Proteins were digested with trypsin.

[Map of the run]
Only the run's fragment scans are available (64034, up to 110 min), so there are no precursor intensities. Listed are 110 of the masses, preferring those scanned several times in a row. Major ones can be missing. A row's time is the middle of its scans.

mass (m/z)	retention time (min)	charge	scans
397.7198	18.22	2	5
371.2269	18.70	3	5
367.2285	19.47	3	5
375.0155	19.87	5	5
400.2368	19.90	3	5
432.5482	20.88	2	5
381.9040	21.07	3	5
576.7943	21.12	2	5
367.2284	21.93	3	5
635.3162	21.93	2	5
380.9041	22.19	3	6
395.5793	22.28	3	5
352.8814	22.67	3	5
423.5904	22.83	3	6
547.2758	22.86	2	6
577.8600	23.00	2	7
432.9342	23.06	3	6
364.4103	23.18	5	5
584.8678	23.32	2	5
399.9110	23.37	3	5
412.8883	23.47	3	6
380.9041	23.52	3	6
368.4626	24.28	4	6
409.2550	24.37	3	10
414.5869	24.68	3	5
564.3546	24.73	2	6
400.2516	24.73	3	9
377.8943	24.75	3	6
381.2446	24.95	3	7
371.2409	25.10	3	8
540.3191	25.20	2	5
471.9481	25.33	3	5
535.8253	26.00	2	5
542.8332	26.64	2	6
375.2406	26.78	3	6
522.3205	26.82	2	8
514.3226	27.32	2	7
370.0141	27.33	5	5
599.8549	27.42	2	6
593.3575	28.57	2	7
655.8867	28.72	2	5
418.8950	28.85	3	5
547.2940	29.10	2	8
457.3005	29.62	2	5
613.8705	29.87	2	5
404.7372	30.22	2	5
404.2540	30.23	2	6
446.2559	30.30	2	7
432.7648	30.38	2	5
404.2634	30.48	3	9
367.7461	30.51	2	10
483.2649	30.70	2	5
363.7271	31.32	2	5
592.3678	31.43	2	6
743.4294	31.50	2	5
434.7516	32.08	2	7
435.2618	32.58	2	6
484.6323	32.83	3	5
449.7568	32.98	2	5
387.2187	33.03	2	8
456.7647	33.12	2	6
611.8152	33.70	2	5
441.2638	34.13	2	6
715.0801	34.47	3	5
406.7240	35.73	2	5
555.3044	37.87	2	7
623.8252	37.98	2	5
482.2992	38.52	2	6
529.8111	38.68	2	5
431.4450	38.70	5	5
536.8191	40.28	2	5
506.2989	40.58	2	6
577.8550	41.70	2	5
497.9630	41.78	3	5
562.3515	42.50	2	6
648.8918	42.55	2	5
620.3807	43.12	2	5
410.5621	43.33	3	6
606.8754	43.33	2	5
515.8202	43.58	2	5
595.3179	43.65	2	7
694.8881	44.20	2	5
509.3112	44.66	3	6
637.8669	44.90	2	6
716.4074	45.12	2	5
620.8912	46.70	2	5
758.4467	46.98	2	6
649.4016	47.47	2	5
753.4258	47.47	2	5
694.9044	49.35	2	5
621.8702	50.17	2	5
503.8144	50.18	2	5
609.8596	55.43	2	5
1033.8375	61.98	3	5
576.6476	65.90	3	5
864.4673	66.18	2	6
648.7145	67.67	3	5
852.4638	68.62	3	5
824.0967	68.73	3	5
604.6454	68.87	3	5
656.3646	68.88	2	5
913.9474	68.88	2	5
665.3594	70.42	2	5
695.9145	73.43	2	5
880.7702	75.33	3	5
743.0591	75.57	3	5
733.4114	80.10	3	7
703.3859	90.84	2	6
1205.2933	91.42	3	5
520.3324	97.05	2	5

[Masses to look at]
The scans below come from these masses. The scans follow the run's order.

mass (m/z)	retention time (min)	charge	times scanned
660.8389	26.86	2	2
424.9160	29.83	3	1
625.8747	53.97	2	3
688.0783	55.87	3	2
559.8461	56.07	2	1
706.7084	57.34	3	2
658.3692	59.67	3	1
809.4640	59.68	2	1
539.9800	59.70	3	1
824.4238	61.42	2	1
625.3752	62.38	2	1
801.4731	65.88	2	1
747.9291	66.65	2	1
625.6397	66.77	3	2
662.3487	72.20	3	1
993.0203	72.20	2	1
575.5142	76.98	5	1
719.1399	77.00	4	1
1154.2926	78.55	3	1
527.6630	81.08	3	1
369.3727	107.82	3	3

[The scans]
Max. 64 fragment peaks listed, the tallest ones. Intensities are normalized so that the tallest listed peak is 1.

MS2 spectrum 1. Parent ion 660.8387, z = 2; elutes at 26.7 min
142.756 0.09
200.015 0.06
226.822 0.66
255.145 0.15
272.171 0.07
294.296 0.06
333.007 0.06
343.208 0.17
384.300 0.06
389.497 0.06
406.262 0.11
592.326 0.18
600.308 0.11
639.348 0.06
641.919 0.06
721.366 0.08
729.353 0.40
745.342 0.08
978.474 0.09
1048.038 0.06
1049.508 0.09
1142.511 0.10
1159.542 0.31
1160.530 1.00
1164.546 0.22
Rank 1: (+304.21)-TADEQQ(+0.98)APR
Confidence: 65%
Could also be: (+304.21)-TADEQ(+0.98)QAPR (prob. 35%)
The peaks do not settle the modification site.
Annotated peaks under the best match:
  255.145 y2-NH3
  272.171 y2
  343.208 y3
  406.262 b1
  592.326 b3
  600.308 y5
  721.366 b4
  729.353 y6
  978.474 b6
  1049.508 b7

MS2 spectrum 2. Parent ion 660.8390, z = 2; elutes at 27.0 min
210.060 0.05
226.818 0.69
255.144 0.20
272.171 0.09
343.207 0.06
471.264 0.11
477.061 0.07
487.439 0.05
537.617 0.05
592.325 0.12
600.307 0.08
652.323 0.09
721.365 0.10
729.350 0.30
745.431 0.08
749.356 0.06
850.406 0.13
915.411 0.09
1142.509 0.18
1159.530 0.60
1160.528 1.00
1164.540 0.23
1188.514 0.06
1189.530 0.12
Rank 1: (+304.21)-TADEQ(+0.98)QAPR
Confidence: 99%
Annotated peaks:
  255.144 y2-NH3
  272.171 y2
  343.207 y3
  471.264 y4
  592.325 b3
  600.307 y5
  652.323 p-NH3 2+
  721.365 b4
  729.350 y6
  850.406 b5
  915.411 y8

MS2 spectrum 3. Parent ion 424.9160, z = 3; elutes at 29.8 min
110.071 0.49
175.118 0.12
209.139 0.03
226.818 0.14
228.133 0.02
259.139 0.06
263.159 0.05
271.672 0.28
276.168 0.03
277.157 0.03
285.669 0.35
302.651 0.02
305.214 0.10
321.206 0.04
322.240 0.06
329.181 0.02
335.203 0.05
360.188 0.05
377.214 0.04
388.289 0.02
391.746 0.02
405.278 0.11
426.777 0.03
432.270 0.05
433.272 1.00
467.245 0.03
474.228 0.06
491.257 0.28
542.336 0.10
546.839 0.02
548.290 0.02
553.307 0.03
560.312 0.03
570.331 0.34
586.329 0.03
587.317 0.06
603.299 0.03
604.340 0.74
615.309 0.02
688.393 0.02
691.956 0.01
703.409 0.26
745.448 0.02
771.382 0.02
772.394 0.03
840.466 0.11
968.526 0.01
Rank 1: (+304.21)-QHVLNTTR
Confidence: 99%
Annotated peaks:
  110.071 immonium H
  175.118 y1
  228.133 internal LN
  259.139 y2-NH3
  276.168 y2
  277.157 b2-NH3 2+
  285.669 b2 2+
  305.214 intact tag
  329.181 internal LNT
  335.203 b3 2+
  360.188 y3-NH3
  377.214 y3
  391.746 b4 2+
  405.278 a1
  433.272 b1
  474.228 y4-NH3
  491.257 y4
  542.336 a2
  553.307 b2-NH3
  570.331 b2
  586.329 y5-H2O
  587.317 y5-NH3
  604.340 y5
  703.409 y6
  840.466 y7

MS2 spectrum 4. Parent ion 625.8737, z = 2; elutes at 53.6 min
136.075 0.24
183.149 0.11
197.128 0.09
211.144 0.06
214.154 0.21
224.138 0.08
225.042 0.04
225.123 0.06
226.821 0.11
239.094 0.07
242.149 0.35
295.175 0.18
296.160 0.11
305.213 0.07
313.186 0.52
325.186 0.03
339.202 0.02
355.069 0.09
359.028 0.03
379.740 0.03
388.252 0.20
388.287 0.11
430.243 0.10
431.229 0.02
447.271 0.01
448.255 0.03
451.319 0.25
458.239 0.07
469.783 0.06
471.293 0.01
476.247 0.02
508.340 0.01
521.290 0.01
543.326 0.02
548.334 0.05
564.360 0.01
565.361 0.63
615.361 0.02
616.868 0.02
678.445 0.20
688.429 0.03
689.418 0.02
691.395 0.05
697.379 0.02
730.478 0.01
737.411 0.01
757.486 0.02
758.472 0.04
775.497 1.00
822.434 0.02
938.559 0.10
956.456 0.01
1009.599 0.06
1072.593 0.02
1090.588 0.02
Rank 1: QLAYPINK(+304.21)
Confidence: 99%
Annotated peaks:
  136.075 immonium Y
  183.149 internal PI-CO
  211.144 internal PI
  214.154 a2
  224.138 b2-H2O
  225.123 b2-NH3
  242.149 b2
  295.175 b3-H2O
  296.160 b3-NH3
  305.213 intact tag
  313.186 b3
  325.186 internal PIN
  379.740 y4-NH3 2+
  388.252 y4 2+
  448.255 a4
  451.319 y1
  458.239 b4-H2O
  469.783 y5 2+
  476.247 b4
  548.334 y2-NH3
  565.361 y2
  616.868 p-H2O 2+
  678.445 y3
  757.486 y4-H2O
  758.472 y4-NH3
  775.497 y4
  938.559 y5
  1009.599 y6

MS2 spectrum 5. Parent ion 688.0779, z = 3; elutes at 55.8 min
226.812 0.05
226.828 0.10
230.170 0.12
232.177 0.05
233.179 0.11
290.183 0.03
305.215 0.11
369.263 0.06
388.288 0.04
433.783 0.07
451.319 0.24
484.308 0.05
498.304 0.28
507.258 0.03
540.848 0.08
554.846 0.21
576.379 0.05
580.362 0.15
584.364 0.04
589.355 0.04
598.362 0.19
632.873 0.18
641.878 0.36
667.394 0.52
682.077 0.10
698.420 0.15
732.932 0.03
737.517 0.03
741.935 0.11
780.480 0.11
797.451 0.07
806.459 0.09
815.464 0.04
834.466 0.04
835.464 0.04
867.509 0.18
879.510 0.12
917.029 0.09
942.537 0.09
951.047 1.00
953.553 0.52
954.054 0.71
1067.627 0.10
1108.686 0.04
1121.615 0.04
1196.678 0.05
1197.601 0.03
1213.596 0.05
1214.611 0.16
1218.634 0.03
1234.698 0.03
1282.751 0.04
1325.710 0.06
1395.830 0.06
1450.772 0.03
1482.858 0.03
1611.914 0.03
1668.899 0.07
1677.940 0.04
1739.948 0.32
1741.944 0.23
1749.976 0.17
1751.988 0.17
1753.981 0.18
Rank 1: (+304.21)-K(+304.21)EELSSISEK(+304.21)
Confidence: 99%
Annotated peaks:
  305.215 intact tag
  369.263 b1 2+
  433.783 b2 2+
  451.319 y1
  498.304 b3 2+
  554.846 b4 2+
  580.362 y2
  589.355 b5-H2O 2+
  598.362 b5 2+
  632.873 b6-H2O 2+
  641.878 b6 2+
  667.394 y3
  682.077 p-H2O 3+
  698.420 b7 2+
  732.932 b8-H2O 2+
  737.517 b1
  741.935 b8 2+
  780.480 y4
  797.451 b9-H2O 2+
  806.459 b9 2+
  867.509 y5
  1067.627 y7
  1108.686 b4
  1196.678 y8
  1282.751 b6
  1325.710 y9
  1395.830 b7
  1482.858 b8
  1611.914 b9

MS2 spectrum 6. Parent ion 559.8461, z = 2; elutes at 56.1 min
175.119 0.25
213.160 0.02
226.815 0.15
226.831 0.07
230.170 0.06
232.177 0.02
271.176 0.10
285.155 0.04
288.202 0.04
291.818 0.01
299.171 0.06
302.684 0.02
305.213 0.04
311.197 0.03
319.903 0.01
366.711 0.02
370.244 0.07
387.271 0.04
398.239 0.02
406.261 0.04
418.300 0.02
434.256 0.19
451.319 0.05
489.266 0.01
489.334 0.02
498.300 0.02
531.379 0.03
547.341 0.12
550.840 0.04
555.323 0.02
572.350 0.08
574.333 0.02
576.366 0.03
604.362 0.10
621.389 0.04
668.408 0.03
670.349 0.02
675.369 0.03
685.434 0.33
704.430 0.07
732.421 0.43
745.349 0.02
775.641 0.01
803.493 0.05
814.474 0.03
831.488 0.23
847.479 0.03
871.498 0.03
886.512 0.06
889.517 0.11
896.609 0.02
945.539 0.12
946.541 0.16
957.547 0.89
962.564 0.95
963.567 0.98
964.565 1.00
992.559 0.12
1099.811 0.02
Rank 1: (+304.21)-EIGQVLR
Confidence: 99%
Annotated peaks:
  175.119 y1
  271.176 y2-NH3
  285.155 internal GQV
  288.202 y2
  299.171 internal IGQ
  305.213 intact tag
  370.244 y3-NH3
  387.271 y3
  398.239 internal IGQV
  406.261 a1
  434.256 b1
  498.300 y4-NH3
  547.341 b2
  550.840 p-H2O 2+
  555.323 y5-NH3
  572.350 y5
  576.366 a3
  604.362 b3
  668.408 y6-NH3
  685.434 y6
  704.430 a4
  732.421 b4
  803.493 a5
  831.488 b5

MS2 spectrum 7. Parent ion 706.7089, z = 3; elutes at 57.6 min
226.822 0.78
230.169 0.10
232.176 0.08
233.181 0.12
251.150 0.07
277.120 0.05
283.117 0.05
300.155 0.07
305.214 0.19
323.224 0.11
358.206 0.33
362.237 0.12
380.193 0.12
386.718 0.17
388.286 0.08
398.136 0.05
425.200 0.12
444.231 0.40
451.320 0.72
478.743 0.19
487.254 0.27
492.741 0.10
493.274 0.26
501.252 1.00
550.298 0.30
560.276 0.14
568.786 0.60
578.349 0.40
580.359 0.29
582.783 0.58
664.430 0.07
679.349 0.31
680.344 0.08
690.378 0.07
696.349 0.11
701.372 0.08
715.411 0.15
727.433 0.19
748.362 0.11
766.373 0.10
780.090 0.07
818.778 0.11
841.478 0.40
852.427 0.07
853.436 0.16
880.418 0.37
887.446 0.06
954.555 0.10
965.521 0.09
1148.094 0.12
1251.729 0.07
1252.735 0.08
Rank 1: (+304.21)-TTAHGDNYINFEK(+304.21)
Confidence: 99%
Annotated peaks:
  277.120 internal FE
  305.214 intact tag
  358.206 b4 2+
  386.718 b5 2+
  444.231 b6 2+
  451.320 y1
  492.741 b7-NH3 2+
  501.252 b7 2+
  550.298 y6-H2O 2+
  578.349 b3
  580.359 y2
  582.783 b8 2+
  696.349 b10 2+
  715.411 b4
  727.433 y3
  841.478 y4
  887.446 b6
  954.555 y5

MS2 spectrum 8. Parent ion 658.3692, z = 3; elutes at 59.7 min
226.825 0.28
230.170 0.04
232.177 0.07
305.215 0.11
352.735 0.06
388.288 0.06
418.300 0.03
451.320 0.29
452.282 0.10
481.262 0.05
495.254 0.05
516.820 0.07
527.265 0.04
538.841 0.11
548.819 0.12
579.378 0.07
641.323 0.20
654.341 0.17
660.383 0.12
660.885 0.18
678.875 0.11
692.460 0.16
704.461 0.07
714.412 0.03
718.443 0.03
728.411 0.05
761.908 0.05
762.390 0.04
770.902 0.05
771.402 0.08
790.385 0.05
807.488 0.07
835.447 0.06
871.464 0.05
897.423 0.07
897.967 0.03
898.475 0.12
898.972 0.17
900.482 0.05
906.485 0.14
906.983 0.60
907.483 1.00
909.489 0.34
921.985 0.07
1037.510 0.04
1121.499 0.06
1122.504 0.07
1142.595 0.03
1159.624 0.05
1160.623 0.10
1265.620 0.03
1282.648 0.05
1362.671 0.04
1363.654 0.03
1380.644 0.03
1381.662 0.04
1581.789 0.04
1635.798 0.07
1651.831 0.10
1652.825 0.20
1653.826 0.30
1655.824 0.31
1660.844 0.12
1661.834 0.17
Rank 1: (+304.21)-FSDQDRIDLQK(+304.21)
Confidence: 99%
Annotated peaks:
  305.215 intact tag
  451.320 y1
  452.282 b1
  527.265 b6 2+
  538.841 y6 2+
  579.378 y2
  641.323 b8 2+
  654.341 b3
  660.383 y8 2+
  660.885 y8 2+ 13C
  692.460 y3
  807.488 y4
  897.423 b5

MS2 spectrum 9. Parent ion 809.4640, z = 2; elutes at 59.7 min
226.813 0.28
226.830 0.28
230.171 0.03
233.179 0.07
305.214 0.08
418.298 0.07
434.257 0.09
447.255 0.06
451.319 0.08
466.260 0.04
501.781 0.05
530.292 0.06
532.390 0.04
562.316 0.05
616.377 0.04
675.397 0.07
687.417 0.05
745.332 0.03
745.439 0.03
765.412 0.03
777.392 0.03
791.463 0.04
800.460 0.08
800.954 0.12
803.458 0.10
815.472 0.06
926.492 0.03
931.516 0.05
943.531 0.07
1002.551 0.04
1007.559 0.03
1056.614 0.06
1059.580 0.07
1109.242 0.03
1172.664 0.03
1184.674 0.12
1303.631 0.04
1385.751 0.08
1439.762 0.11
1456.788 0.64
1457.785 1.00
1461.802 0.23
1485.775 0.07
Rank 1: (+304.21)-EQLQQAGLALSR
Confidence: 99%
Annotated peaks:
  305.214 intact tag
  434.257 b1
  562.316 b2
  616.377 y6
  675.397 b3
  687.417 y7
  800.460 p-H2O 2+
  800.954 p-NH3 2+
  803.458 b4
  815.472 y8
  931.516 b5
  943.531 y9
  1002.551 b6
  1056.614 y10
  1059.580 b7
  1172.664 b8
  1184.674 y11

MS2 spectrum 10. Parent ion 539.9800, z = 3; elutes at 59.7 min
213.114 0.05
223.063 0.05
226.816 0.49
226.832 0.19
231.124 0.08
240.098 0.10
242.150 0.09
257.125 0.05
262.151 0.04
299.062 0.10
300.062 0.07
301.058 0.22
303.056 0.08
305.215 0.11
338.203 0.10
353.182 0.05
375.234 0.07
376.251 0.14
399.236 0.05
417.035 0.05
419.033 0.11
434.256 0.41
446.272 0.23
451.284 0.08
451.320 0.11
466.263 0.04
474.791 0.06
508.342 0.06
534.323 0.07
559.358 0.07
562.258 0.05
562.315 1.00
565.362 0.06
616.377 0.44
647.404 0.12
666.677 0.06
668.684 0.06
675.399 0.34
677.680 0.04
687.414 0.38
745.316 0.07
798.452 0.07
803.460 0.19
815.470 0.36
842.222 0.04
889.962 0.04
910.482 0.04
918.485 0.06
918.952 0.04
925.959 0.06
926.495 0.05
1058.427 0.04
The same neutral mass as scan 9, at another charge and at about the same time. Shared peaks include scan 9's b1, b2, b3, b4, y6, y7 and y8.
Rank 1: (+304.21)-EQLQQAGLALSR
Confidence: 99%
Annotated peaks:
  242.150 internal QL
  257.125 internal QQ
  262.151 y2
  305.215 intact tag
  375.234 y3
  399.236 y8-H2O 2+
  434.256 b1
  446.272 y4
  534.323 a2
  559.358 y5
  562.315 b2
  616.377 y6
  647.404 a3
  675.399 b3
  687.414 y7
  798.452 y8-NH3
  803.460 b4
  815.470 y8
  926.495 y9-NH3

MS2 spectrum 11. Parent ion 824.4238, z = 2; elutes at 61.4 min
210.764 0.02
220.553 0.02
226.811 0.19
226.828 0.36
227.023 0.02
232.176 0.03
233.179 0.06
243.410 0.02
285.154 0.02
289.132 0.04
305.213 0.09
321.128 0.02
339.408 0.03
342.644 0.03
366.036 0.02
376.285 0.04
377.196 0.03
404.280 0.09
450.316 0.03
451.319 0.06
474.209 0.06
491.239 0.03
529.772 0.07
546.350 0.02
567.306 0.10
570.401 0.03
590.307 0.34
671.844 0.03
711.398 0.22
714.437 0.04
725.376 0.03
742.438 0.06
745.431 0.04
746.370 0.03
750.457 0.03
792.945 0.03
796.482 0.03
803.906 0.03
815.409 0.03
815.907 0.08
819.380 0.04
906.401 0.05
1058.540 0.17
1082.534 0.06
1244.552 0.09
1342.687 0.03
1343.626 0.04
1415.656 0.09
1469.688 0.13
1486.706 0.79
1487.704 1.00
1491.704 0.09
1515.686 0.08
Rank 1: (+304.21)-VD(-18.01)QLSNDVNAMR
Confidence: 85%
Annotated peaks:
  285.154 internal VNA
  289.132 y2-NH3
  305.213 intact tag
  376.285 a1
  377.196 y3
  404.280 b1
  474.209 y4-NH3
  491.239 y4
  590.307 y5
  742.438 b4
  815.409 p-H2O 2+
  815.907 p-NH3 2+
  819.380 y7
  906.401 y8
  1058.540 b7
  1244.552 y11
  1342.687 b10

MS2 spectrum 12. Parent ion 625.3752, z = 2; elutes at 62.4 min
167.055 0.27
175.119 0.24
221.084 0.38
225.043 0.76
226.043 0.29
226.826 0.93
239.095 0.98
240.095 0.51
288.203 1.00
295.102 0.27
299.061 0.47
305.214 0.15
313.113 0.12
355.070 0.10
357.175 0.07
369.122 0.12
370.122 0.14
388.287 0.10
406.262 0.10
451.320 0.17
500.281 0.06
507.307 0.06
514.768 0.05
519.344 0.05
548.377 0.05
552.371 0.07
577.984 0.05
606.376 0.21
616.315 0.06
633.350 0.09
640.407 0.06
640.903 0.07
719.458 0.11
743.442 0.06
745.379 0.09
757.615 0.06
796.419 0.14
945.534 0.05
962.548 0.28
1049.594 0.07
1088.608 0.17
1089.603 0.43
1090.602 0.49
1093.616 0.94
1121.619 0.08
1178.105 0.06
Rank 1: (+304.21)-TTVLQDLR
Confidence: 75%
Annotated peaks:
  175.119 y1
  288.203 y2
  305.214 intact tag
  406.262 b1
  507.307 b2
  606.376 b3
  719.458 b4
  743.442 y6
  962.548 b6

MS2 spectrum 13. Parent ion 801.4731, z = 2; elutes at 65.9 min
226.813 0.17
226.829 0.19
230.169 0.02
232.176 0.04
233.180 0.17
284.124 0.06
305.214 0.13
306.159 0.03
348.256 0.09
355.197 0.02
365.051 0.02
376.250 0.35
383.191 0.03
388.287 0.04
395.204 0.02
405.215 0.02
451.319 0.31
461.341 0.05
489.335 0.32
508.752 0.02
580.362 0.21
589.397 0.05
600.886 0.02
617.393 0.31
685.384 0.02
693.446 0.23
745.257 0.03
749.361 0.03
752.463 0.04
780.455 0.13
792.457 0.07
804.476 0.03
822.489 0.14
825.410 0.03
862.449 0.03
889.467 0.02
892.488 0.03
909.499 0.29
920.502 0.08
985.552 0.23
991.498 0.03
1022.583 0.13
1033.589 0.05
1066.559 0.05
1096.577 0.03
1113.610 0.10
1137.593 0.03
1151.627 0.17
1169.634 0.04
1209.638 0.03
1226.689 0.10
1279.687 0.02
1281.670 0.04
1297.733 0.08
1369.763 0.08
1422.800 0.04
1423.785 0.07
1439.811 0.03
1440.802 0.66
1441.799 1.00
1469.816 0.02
Rank 1: (+304.21)-ALQYELEK(+304.21)
Confidence: 99%
Annotated peaks:
  305.214 intact tag
  348.256 a1
  376.250 b1
  405.215 internal LQY
  451.319 y1
  461.341 a2
  489.335 b2
  580.362 y2
  589.397 a3
  617.393 b3
  693.446 y3
  752.463 a4
  780.455 b4
  804.476 y4-H2O
  822.489 y4
  909.499 b5
  985.552 y5
  1022.583 b6
  1096.577 y6-NH3
  1113.610 y6
  1151.627 b7
  1226.689 y7

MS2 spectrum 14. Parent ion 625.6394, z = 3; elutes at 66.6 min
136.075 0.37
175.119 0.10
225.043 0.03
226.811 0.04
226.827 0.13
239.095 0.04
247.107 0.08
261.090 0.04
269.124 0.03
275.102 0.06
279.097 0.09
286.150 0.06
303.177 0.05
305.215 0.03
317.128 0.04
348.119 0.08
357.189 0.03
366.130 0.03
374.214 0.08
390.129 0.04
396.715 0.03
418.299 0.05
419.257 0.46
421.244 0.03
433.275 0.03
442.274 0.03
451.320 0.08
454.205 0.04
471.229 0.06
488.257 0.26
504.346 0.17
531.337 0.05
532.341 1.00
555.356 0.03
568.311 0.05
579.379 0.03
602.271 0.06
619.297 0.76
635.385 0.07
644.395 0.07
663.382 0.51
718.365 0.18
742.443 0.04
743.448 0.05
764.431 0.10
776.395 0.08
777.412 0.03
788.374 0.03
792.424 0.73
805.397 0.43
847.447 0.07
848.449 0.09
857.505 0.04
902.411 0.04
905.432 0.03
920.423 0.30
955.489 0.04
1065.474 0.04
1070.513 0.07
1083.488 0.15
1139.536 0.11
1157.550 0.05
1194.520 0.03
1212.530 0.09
Rank 1: (+304.21)-NLMEYDSVMNAQR
Confidence: 99%
Annotated peaks:
  136.075 immonium Y
  175.119 y1
  261.090 internal ME
  279.097 internal YD
  286.150 y2-NH3
  303.177 y2
  305.215 intact tag
  317.128 internal MNA
  348.119 internal YDS-H2O
  357.189 y3-NH3
  366.130 internal YDS
  374.214 y3
  419.257 b1
  471.229 y4-NH3
  488.257 y4
  504.346 a2
  532.341 b2
  602.271 y5-NH3
  619.297 y5
  635.385 a3
  663.382 b3
  718.365 y6
  764.431 a4
  788.374 y7-NH3
  792.424 b4
  805.397 y7
  902.411 y8-H2O
  920.423 y8
  955.489 b5
  1065.474 y9-H2O
  1070.513 b6
  1083.488 y9
  1139.536 b7-H2O
  1157.550 b7
  1194.520 y10-H2O
  1212.530 y10

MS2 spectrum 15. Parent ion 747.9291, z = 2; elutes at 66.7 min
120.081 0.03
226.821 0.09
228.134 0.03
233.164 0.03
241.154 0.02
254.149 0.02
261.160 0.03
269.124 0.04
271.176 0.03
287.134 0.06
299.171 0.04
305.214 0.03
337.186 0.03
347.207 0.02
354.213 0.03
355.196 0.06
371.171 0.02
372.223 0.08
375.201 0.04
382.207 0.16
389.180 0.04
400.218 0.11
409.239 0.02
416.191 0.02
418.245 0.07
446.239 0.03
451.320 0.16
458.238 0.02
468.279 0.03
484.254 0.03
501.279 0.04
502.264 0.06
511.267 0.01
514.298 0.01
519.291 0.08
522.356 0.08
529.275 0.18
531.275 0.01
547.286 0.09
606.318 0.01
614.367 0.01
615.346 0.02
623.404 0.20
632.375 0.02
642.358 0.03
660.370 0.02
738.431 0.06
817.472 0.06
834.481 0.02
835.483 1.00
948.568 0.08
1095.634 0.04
Rank 1: TAGGLFIPDTAK(+304.21)
Confidence: 99%
Annotated peaks:
  120.081 immonium F
  228.134 internal GGL
  233.164 internal LF-CO
  261.160 internal LF
  269.124 b4-H2O
  287.134 b4
  299.171 internal AGGL
  305.214 intact tag
  372.223 a5
  375.201 internal GGLF
  382.207 b5-H2O
  400.218 b5
  451.320 y1
  519.291 a6
  522.356 y2
  529.275 b6-H2O
  547.286 b6
  623.404 y3
  632.375 a7
  642.358 b7-H2O
  660.370 b7
  738.431 y4
  817.472 y5-H2O
  835.483 y5
  948.568 y6
  1095.634 y7

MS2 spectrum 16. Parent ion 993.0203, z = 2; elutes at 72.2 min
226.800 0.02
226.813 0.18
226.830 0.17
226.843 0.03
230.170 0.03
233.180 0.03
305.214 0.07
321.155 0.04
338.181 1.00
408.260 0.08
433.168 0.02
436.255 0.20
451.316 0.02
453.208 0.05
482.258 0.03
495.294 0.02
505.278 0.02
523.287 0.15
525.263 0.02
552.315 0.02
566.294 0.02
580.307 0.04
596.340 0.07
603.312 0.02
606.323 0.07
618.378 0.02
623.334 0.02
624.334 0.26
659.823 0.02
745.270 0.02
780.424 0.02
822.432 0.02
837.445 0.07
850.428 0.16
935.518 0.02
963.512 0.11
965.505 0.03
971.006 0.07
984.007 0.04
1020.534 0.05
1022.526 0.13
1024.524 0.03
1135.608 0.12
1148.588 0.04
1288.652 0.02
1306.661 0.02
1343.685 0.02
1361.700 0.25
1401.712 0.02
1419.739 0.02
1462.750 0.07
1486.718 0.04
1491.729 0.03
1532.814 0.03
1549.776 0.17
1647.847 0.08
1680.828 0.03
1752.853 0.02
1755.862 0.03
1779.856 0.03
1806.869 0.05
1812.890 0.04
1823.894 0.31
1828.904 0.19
Rank 1: (+304.21)-MSTPEIGQGTLIDYR
Confidence: 99%
Annotated peaks:
  305.214 intact tag
  321.155 y2-NH3
  338.181 y2
  408.260 a1
  436.255 b1
  453.208 y3
  495.294 a2
  505.278 b2-H2O
  523.287 b2
  525.263 internal PEIGQ
  566.294 y4
  596.340 a3
  606.323 b3-H2O
  624.334 b3
  780.424 y6
  822.432 a5
  837.445 y7
  850.428 b5
  935.518 a6
  963.512 b6
  965.505 y8
  984.007 p-H2O 2+
  1020.534 b7
  1022.526 y9
  1135.608 y10
  1148.588 b8
  1288.652 b10-H2O
  1306.661 b10
  1343.685 y12-H2O
  1361.700 y12
  1419.739 b11
  1462.750 y13
  1549.776 y14
  1647.847 b13

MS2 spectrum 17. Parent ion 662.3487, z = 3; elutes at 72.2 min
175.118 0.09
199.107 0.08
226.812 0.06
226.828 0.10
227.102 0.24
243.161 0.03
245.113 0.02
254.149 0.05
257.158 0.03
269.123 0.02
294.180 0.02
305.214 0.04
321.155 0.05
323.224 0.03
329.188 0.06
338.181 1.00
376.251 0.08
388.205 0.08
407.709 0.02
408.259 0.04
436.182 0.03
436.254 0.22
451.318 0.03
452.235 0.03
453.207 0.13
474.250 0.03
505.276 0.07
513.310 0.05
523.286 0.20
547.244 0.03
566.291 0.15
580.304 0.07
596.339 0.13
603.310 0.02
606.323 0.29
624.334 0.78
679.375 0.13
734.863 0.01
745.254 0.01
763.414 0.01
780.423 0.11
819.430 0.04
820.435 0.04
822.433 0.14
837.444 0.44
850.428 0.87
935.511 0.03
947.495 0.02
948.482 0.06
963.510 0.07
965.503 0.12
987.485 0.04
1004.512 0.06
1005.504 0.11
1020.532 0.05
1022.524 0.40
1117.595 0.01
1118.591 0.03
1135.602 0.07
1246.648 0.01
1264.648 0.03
The same neutral mass as scan 16, in a different charge state and at about the same time. Shared peaks include scan 16's y2, y3, y4, y6, y7, y8, y9 and y10.
Rank 1: (+304.21)-MSTPEIGQGTLIDYR
Confidence: 99%
Annotated peaks:
  175.118 y1
  199.107 internal TP
  227.102 internal PE
  305.214 intact tag
  321.155 y2-NH3
  338.181 y2
  408.259 a1
  436.182 y3-NH3
  436.254 b1
  453.207 y3
  474.250 y8-H2O 2+
  505.276 b2-H2O
  523.286 b2
  566.291 y4
  596.339 a3
  606.323 b3-H2O
  624.334 b3
  679.375 y5
  780.423 y6
  819.430 y7-H2O
  820.435 y7-H2O 13C
  822.433 a5
  837.444 y7
  850.428 b5
  935.511 a6
  947.495 y8-H2O
  948.482 y8-NH3
  963.510 b6
  965.503 y8
  1004.512 y9-H2O
  1005.504 y9-NH3
  1020.532 b7
  1022.524 y9
  1117.595 y10-H2O
  1135.602 y10
  1246.648 y11-H2O
  1264.648 y11

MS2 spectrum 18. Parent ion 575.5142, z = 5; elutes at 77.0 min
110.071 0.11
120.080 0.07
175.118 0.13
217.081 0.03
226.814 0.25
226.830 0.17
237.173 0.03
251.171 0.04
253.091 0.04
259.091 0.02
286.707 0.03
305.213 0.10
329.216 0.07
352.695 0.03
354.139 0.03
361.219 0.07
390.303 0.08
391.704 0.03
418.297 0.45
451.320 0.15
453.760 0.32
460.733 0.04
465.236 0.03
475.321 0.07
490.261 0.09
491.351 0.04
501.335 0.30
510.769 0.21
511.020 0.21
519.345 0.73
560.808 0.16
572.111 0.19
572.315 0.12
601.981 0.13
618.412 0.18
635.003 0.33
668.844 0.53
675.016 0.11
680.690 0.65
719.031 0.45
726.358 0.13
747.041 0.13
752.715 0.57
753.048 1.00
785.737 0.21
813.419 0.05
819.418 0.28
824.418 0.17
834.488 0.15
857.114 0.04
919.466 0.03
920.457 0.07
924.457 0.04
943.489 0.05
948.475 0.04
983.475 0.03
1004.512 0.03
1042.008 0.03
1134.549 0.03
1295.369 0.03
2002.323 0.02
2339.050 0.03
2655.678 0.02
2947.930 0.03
Rank 1: (+304.21)-LTVTDHVRPVDSEVDRFIESVR
Confidence: 99%
Annotated peaks:
  110.071 immonium H
  120.080 immonium F
  175.118 y1
  217.081 internal TD
  253.091 internal DH
  305.213 intact tag
  354.139 internal TDH
  361.219 y3
  390.303 a1
  418.297 b1
  453.760 y7 2+
  490.261 y4
  491.351 a2
  501.335 b2-H2O
  519.345 b2
  560.808 y9 2+
  572.111 p-NH3 5+
  572.315 p-NH3 5+ 13C
  601.981 y15 3+
  618.412 b3
  635.003 y16 3+
  668.844 y11 2+
  680.690 y17 3+
  719.031 y18 3+
  726.358 y12 2+
  752.715 y19 3+
  753.048 y19 3+ 13C
  785.737 y20 3+
  819.418 y21 3+
  824.418 y14 2+
  834.488 b5
  943.489 y16-NH3 2+
  1004.512 y8-NH3

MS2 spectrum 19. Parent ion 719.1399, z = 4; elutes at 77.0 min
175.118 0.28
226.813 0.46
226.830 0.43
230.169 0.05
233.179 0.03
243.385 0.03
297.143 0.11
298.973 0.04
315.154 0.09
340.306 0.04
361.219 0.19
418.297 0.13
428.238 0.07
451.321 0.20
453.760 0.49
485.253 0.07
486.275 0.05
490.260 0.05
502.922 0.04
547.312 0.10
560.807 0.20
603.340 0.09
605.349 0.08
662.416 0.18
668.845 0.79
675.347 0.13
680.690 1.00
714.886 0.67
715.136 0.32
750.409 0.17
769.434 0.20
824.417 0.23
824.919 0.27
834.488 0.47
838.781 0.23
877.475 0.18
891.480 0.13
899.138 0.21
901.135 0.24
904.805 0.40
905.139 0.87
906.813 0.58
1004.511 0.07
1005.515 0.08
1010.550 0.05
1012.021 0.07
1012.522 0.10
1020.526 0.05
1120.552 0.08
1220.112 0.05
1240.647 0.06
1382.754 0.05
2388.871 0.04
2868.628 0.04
The same neutral mass as scan 18, at another charge and at about the same time. The peaks in common include that scan's y1, y3, y4, y7 2+, y9 2+, y11 2+, y14 2+ and y17 3+.
Rank 1: (+304.21)-LTVTDHVRPVDSEVDRFIESVR
Confidence: 99%
Annotated peaks:
  175.118 y1
  361.219 y3
  418.297 b1
  453.760 y7 2+
  486.275 b6 2+
  490.260 y4
  560.807 y9 2+
  603.340 y5
  605.349 b8-NH3 2+
  668.845 y11 2+
  680.690 y17 3+
  714.886 p-NH3 4+
  715.136 p-NH3 4+ 13C
  750.409 y6
  769.434 b11 2+
  824.417 y14 2+
  824.919 y14 2+ 13C
  834.488 b5
  877.475 b13 2+
  1004.511 y8-NH3
  1005.515 y8-NH3 13C
  1012.021 y17-NH3 2+
  1012.522 y17-NH3 2+ 13C
  1020.526 y17 2+
  1220.112 y21-NH3 2+

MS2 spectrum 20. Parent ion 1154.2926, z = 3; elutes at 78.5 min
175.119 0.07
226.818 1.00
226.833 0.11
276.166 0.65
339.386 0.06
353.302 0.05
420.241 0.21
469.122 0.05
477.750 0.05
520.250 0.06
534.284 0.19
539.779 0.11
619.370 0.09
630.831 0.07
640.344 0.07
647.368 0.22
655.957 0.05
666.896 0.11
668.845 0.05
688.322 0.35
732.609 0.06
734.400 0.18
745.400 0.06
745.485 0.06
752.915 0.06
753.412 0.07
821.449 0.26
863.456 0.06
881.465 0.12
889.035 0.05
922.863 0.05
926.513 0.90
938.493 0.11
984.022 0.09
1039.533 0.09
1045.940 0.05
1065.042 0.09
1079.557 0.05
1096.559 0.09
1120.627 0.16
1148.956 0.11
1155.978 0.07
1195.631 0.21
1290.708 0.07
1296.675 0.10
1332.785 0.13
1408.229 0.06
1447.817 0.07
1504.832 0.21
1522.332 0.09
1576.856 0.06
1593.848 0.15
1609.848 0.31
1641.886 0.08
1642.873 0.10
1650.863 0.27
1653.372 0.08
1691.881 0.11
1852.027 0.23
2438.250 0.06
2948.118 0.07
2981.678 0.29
Rank 1: (+304.21)-DNISFGTGVTVVDPLHGDIVK(+304.21)PAEDTR
Confidence: 99%
Annotated peaks:
  175.119 y1
  276.166 y2
  420.241 b1
  520.250 internal PLHGD
  534.284 b2
  619.370 a3
  647.368 b3
  666.896 y9 2+
  688.322 y6
  734.400 b4
  752.915 y11 2+
  753.412 y11 2+ 13C
  821.449 y12 2+
  863.456 b5-H2O
  881.465 b5
  926.513 y14 2+
  938.493 b6
  984.022 y15 2+
  1039.533 b7
  1065.042 b18 2+
  1096.559 b8
  1120.627 y7
  1195.631 b9
  1290.708 y22 2+
  1296.675 b10
  1332.785 y9
  1447.817 y10
  1504.832 y11
  1609.848 b13
  1641.886 y12
  1852.027 y14

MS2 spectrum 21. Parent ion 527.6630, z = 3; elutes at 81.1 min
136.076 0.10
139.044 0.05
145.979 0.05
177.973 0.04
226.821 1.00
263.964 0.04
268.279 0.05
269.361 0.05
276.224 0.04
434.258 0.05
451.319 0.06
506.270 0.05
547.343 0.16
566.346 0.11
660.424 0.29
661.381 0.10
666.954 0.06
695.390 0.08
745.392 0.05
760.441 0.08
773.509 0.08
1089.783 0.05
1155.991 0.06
Rank 1: (+304.21)-EILLLEDK(+304.21)
Confidence: 99%
Annotated peaks:
  434.258 b1
  451.319 y1
  547.343 b2
  566.346 y2
  660.424 b3
  695.390 y3
  773.509 b4

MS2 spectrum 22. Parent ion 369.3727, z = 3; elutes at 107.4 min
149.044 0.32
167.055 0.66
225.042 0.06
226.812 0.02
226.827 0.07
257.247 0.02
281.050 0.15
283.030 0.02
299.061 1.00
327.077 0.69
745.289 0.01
Rank 1: unknown

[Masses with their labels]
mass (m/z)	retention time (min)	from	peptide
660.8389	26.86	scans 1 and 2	(+304.21)-TADEQ(+0.98)QAPR
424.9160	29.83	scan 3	(+304.21)-QHVLNTTR
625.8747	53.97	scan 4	QLAYPINK(+304.21)
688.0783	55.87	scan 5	(+304.21)-K(+304.21)EELSSISEK(+304.21)
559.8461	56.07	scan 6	(+304.21)-EIGQVLR
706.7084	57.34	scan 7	(+304.21)-TTAHGDNYINFEK(+304.21)
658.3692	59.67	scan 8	(+304.21)-FSDQDRIDLQK(+304.21)
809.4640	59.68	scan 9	(+304.21)-EQLQQAGLALSR
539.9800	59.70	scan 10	(+304.21)-EQLQQAGLALSR
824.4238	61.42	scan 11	(+304.21)-VD(-18.01)QLSNDVNAMR
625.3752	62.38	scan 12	(+304.21)-TTVLQDLR (uncertain)
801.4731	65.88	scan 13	(+304.21)-ALQYELEK(+304.21)
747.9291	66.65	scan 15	TAGGLFIPDTAK(+304.21)
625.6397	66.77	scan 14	(+304.21)-NLMEYDSVMNAQR
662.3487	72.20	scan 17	(+304.21)-MSTPEIGQGTLIDYR
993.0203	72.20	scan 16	(+304.21)-MSTPEIGQGTLIDYR
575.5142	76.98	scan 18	(+304.21)-LTVTDHVRPVDSEVDRFIESVR
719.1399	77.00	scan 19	(+304.21)-LTVTDHVRPVDSEVDRFIESVR
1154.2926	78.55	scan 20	(+304.21)-DNISFGTGVTVVDPLHGDIVK(+304.21)PAEDTR
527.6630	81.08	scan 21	(+304.21)-EILLLEDK(+304.21)
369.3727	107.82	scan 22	unknown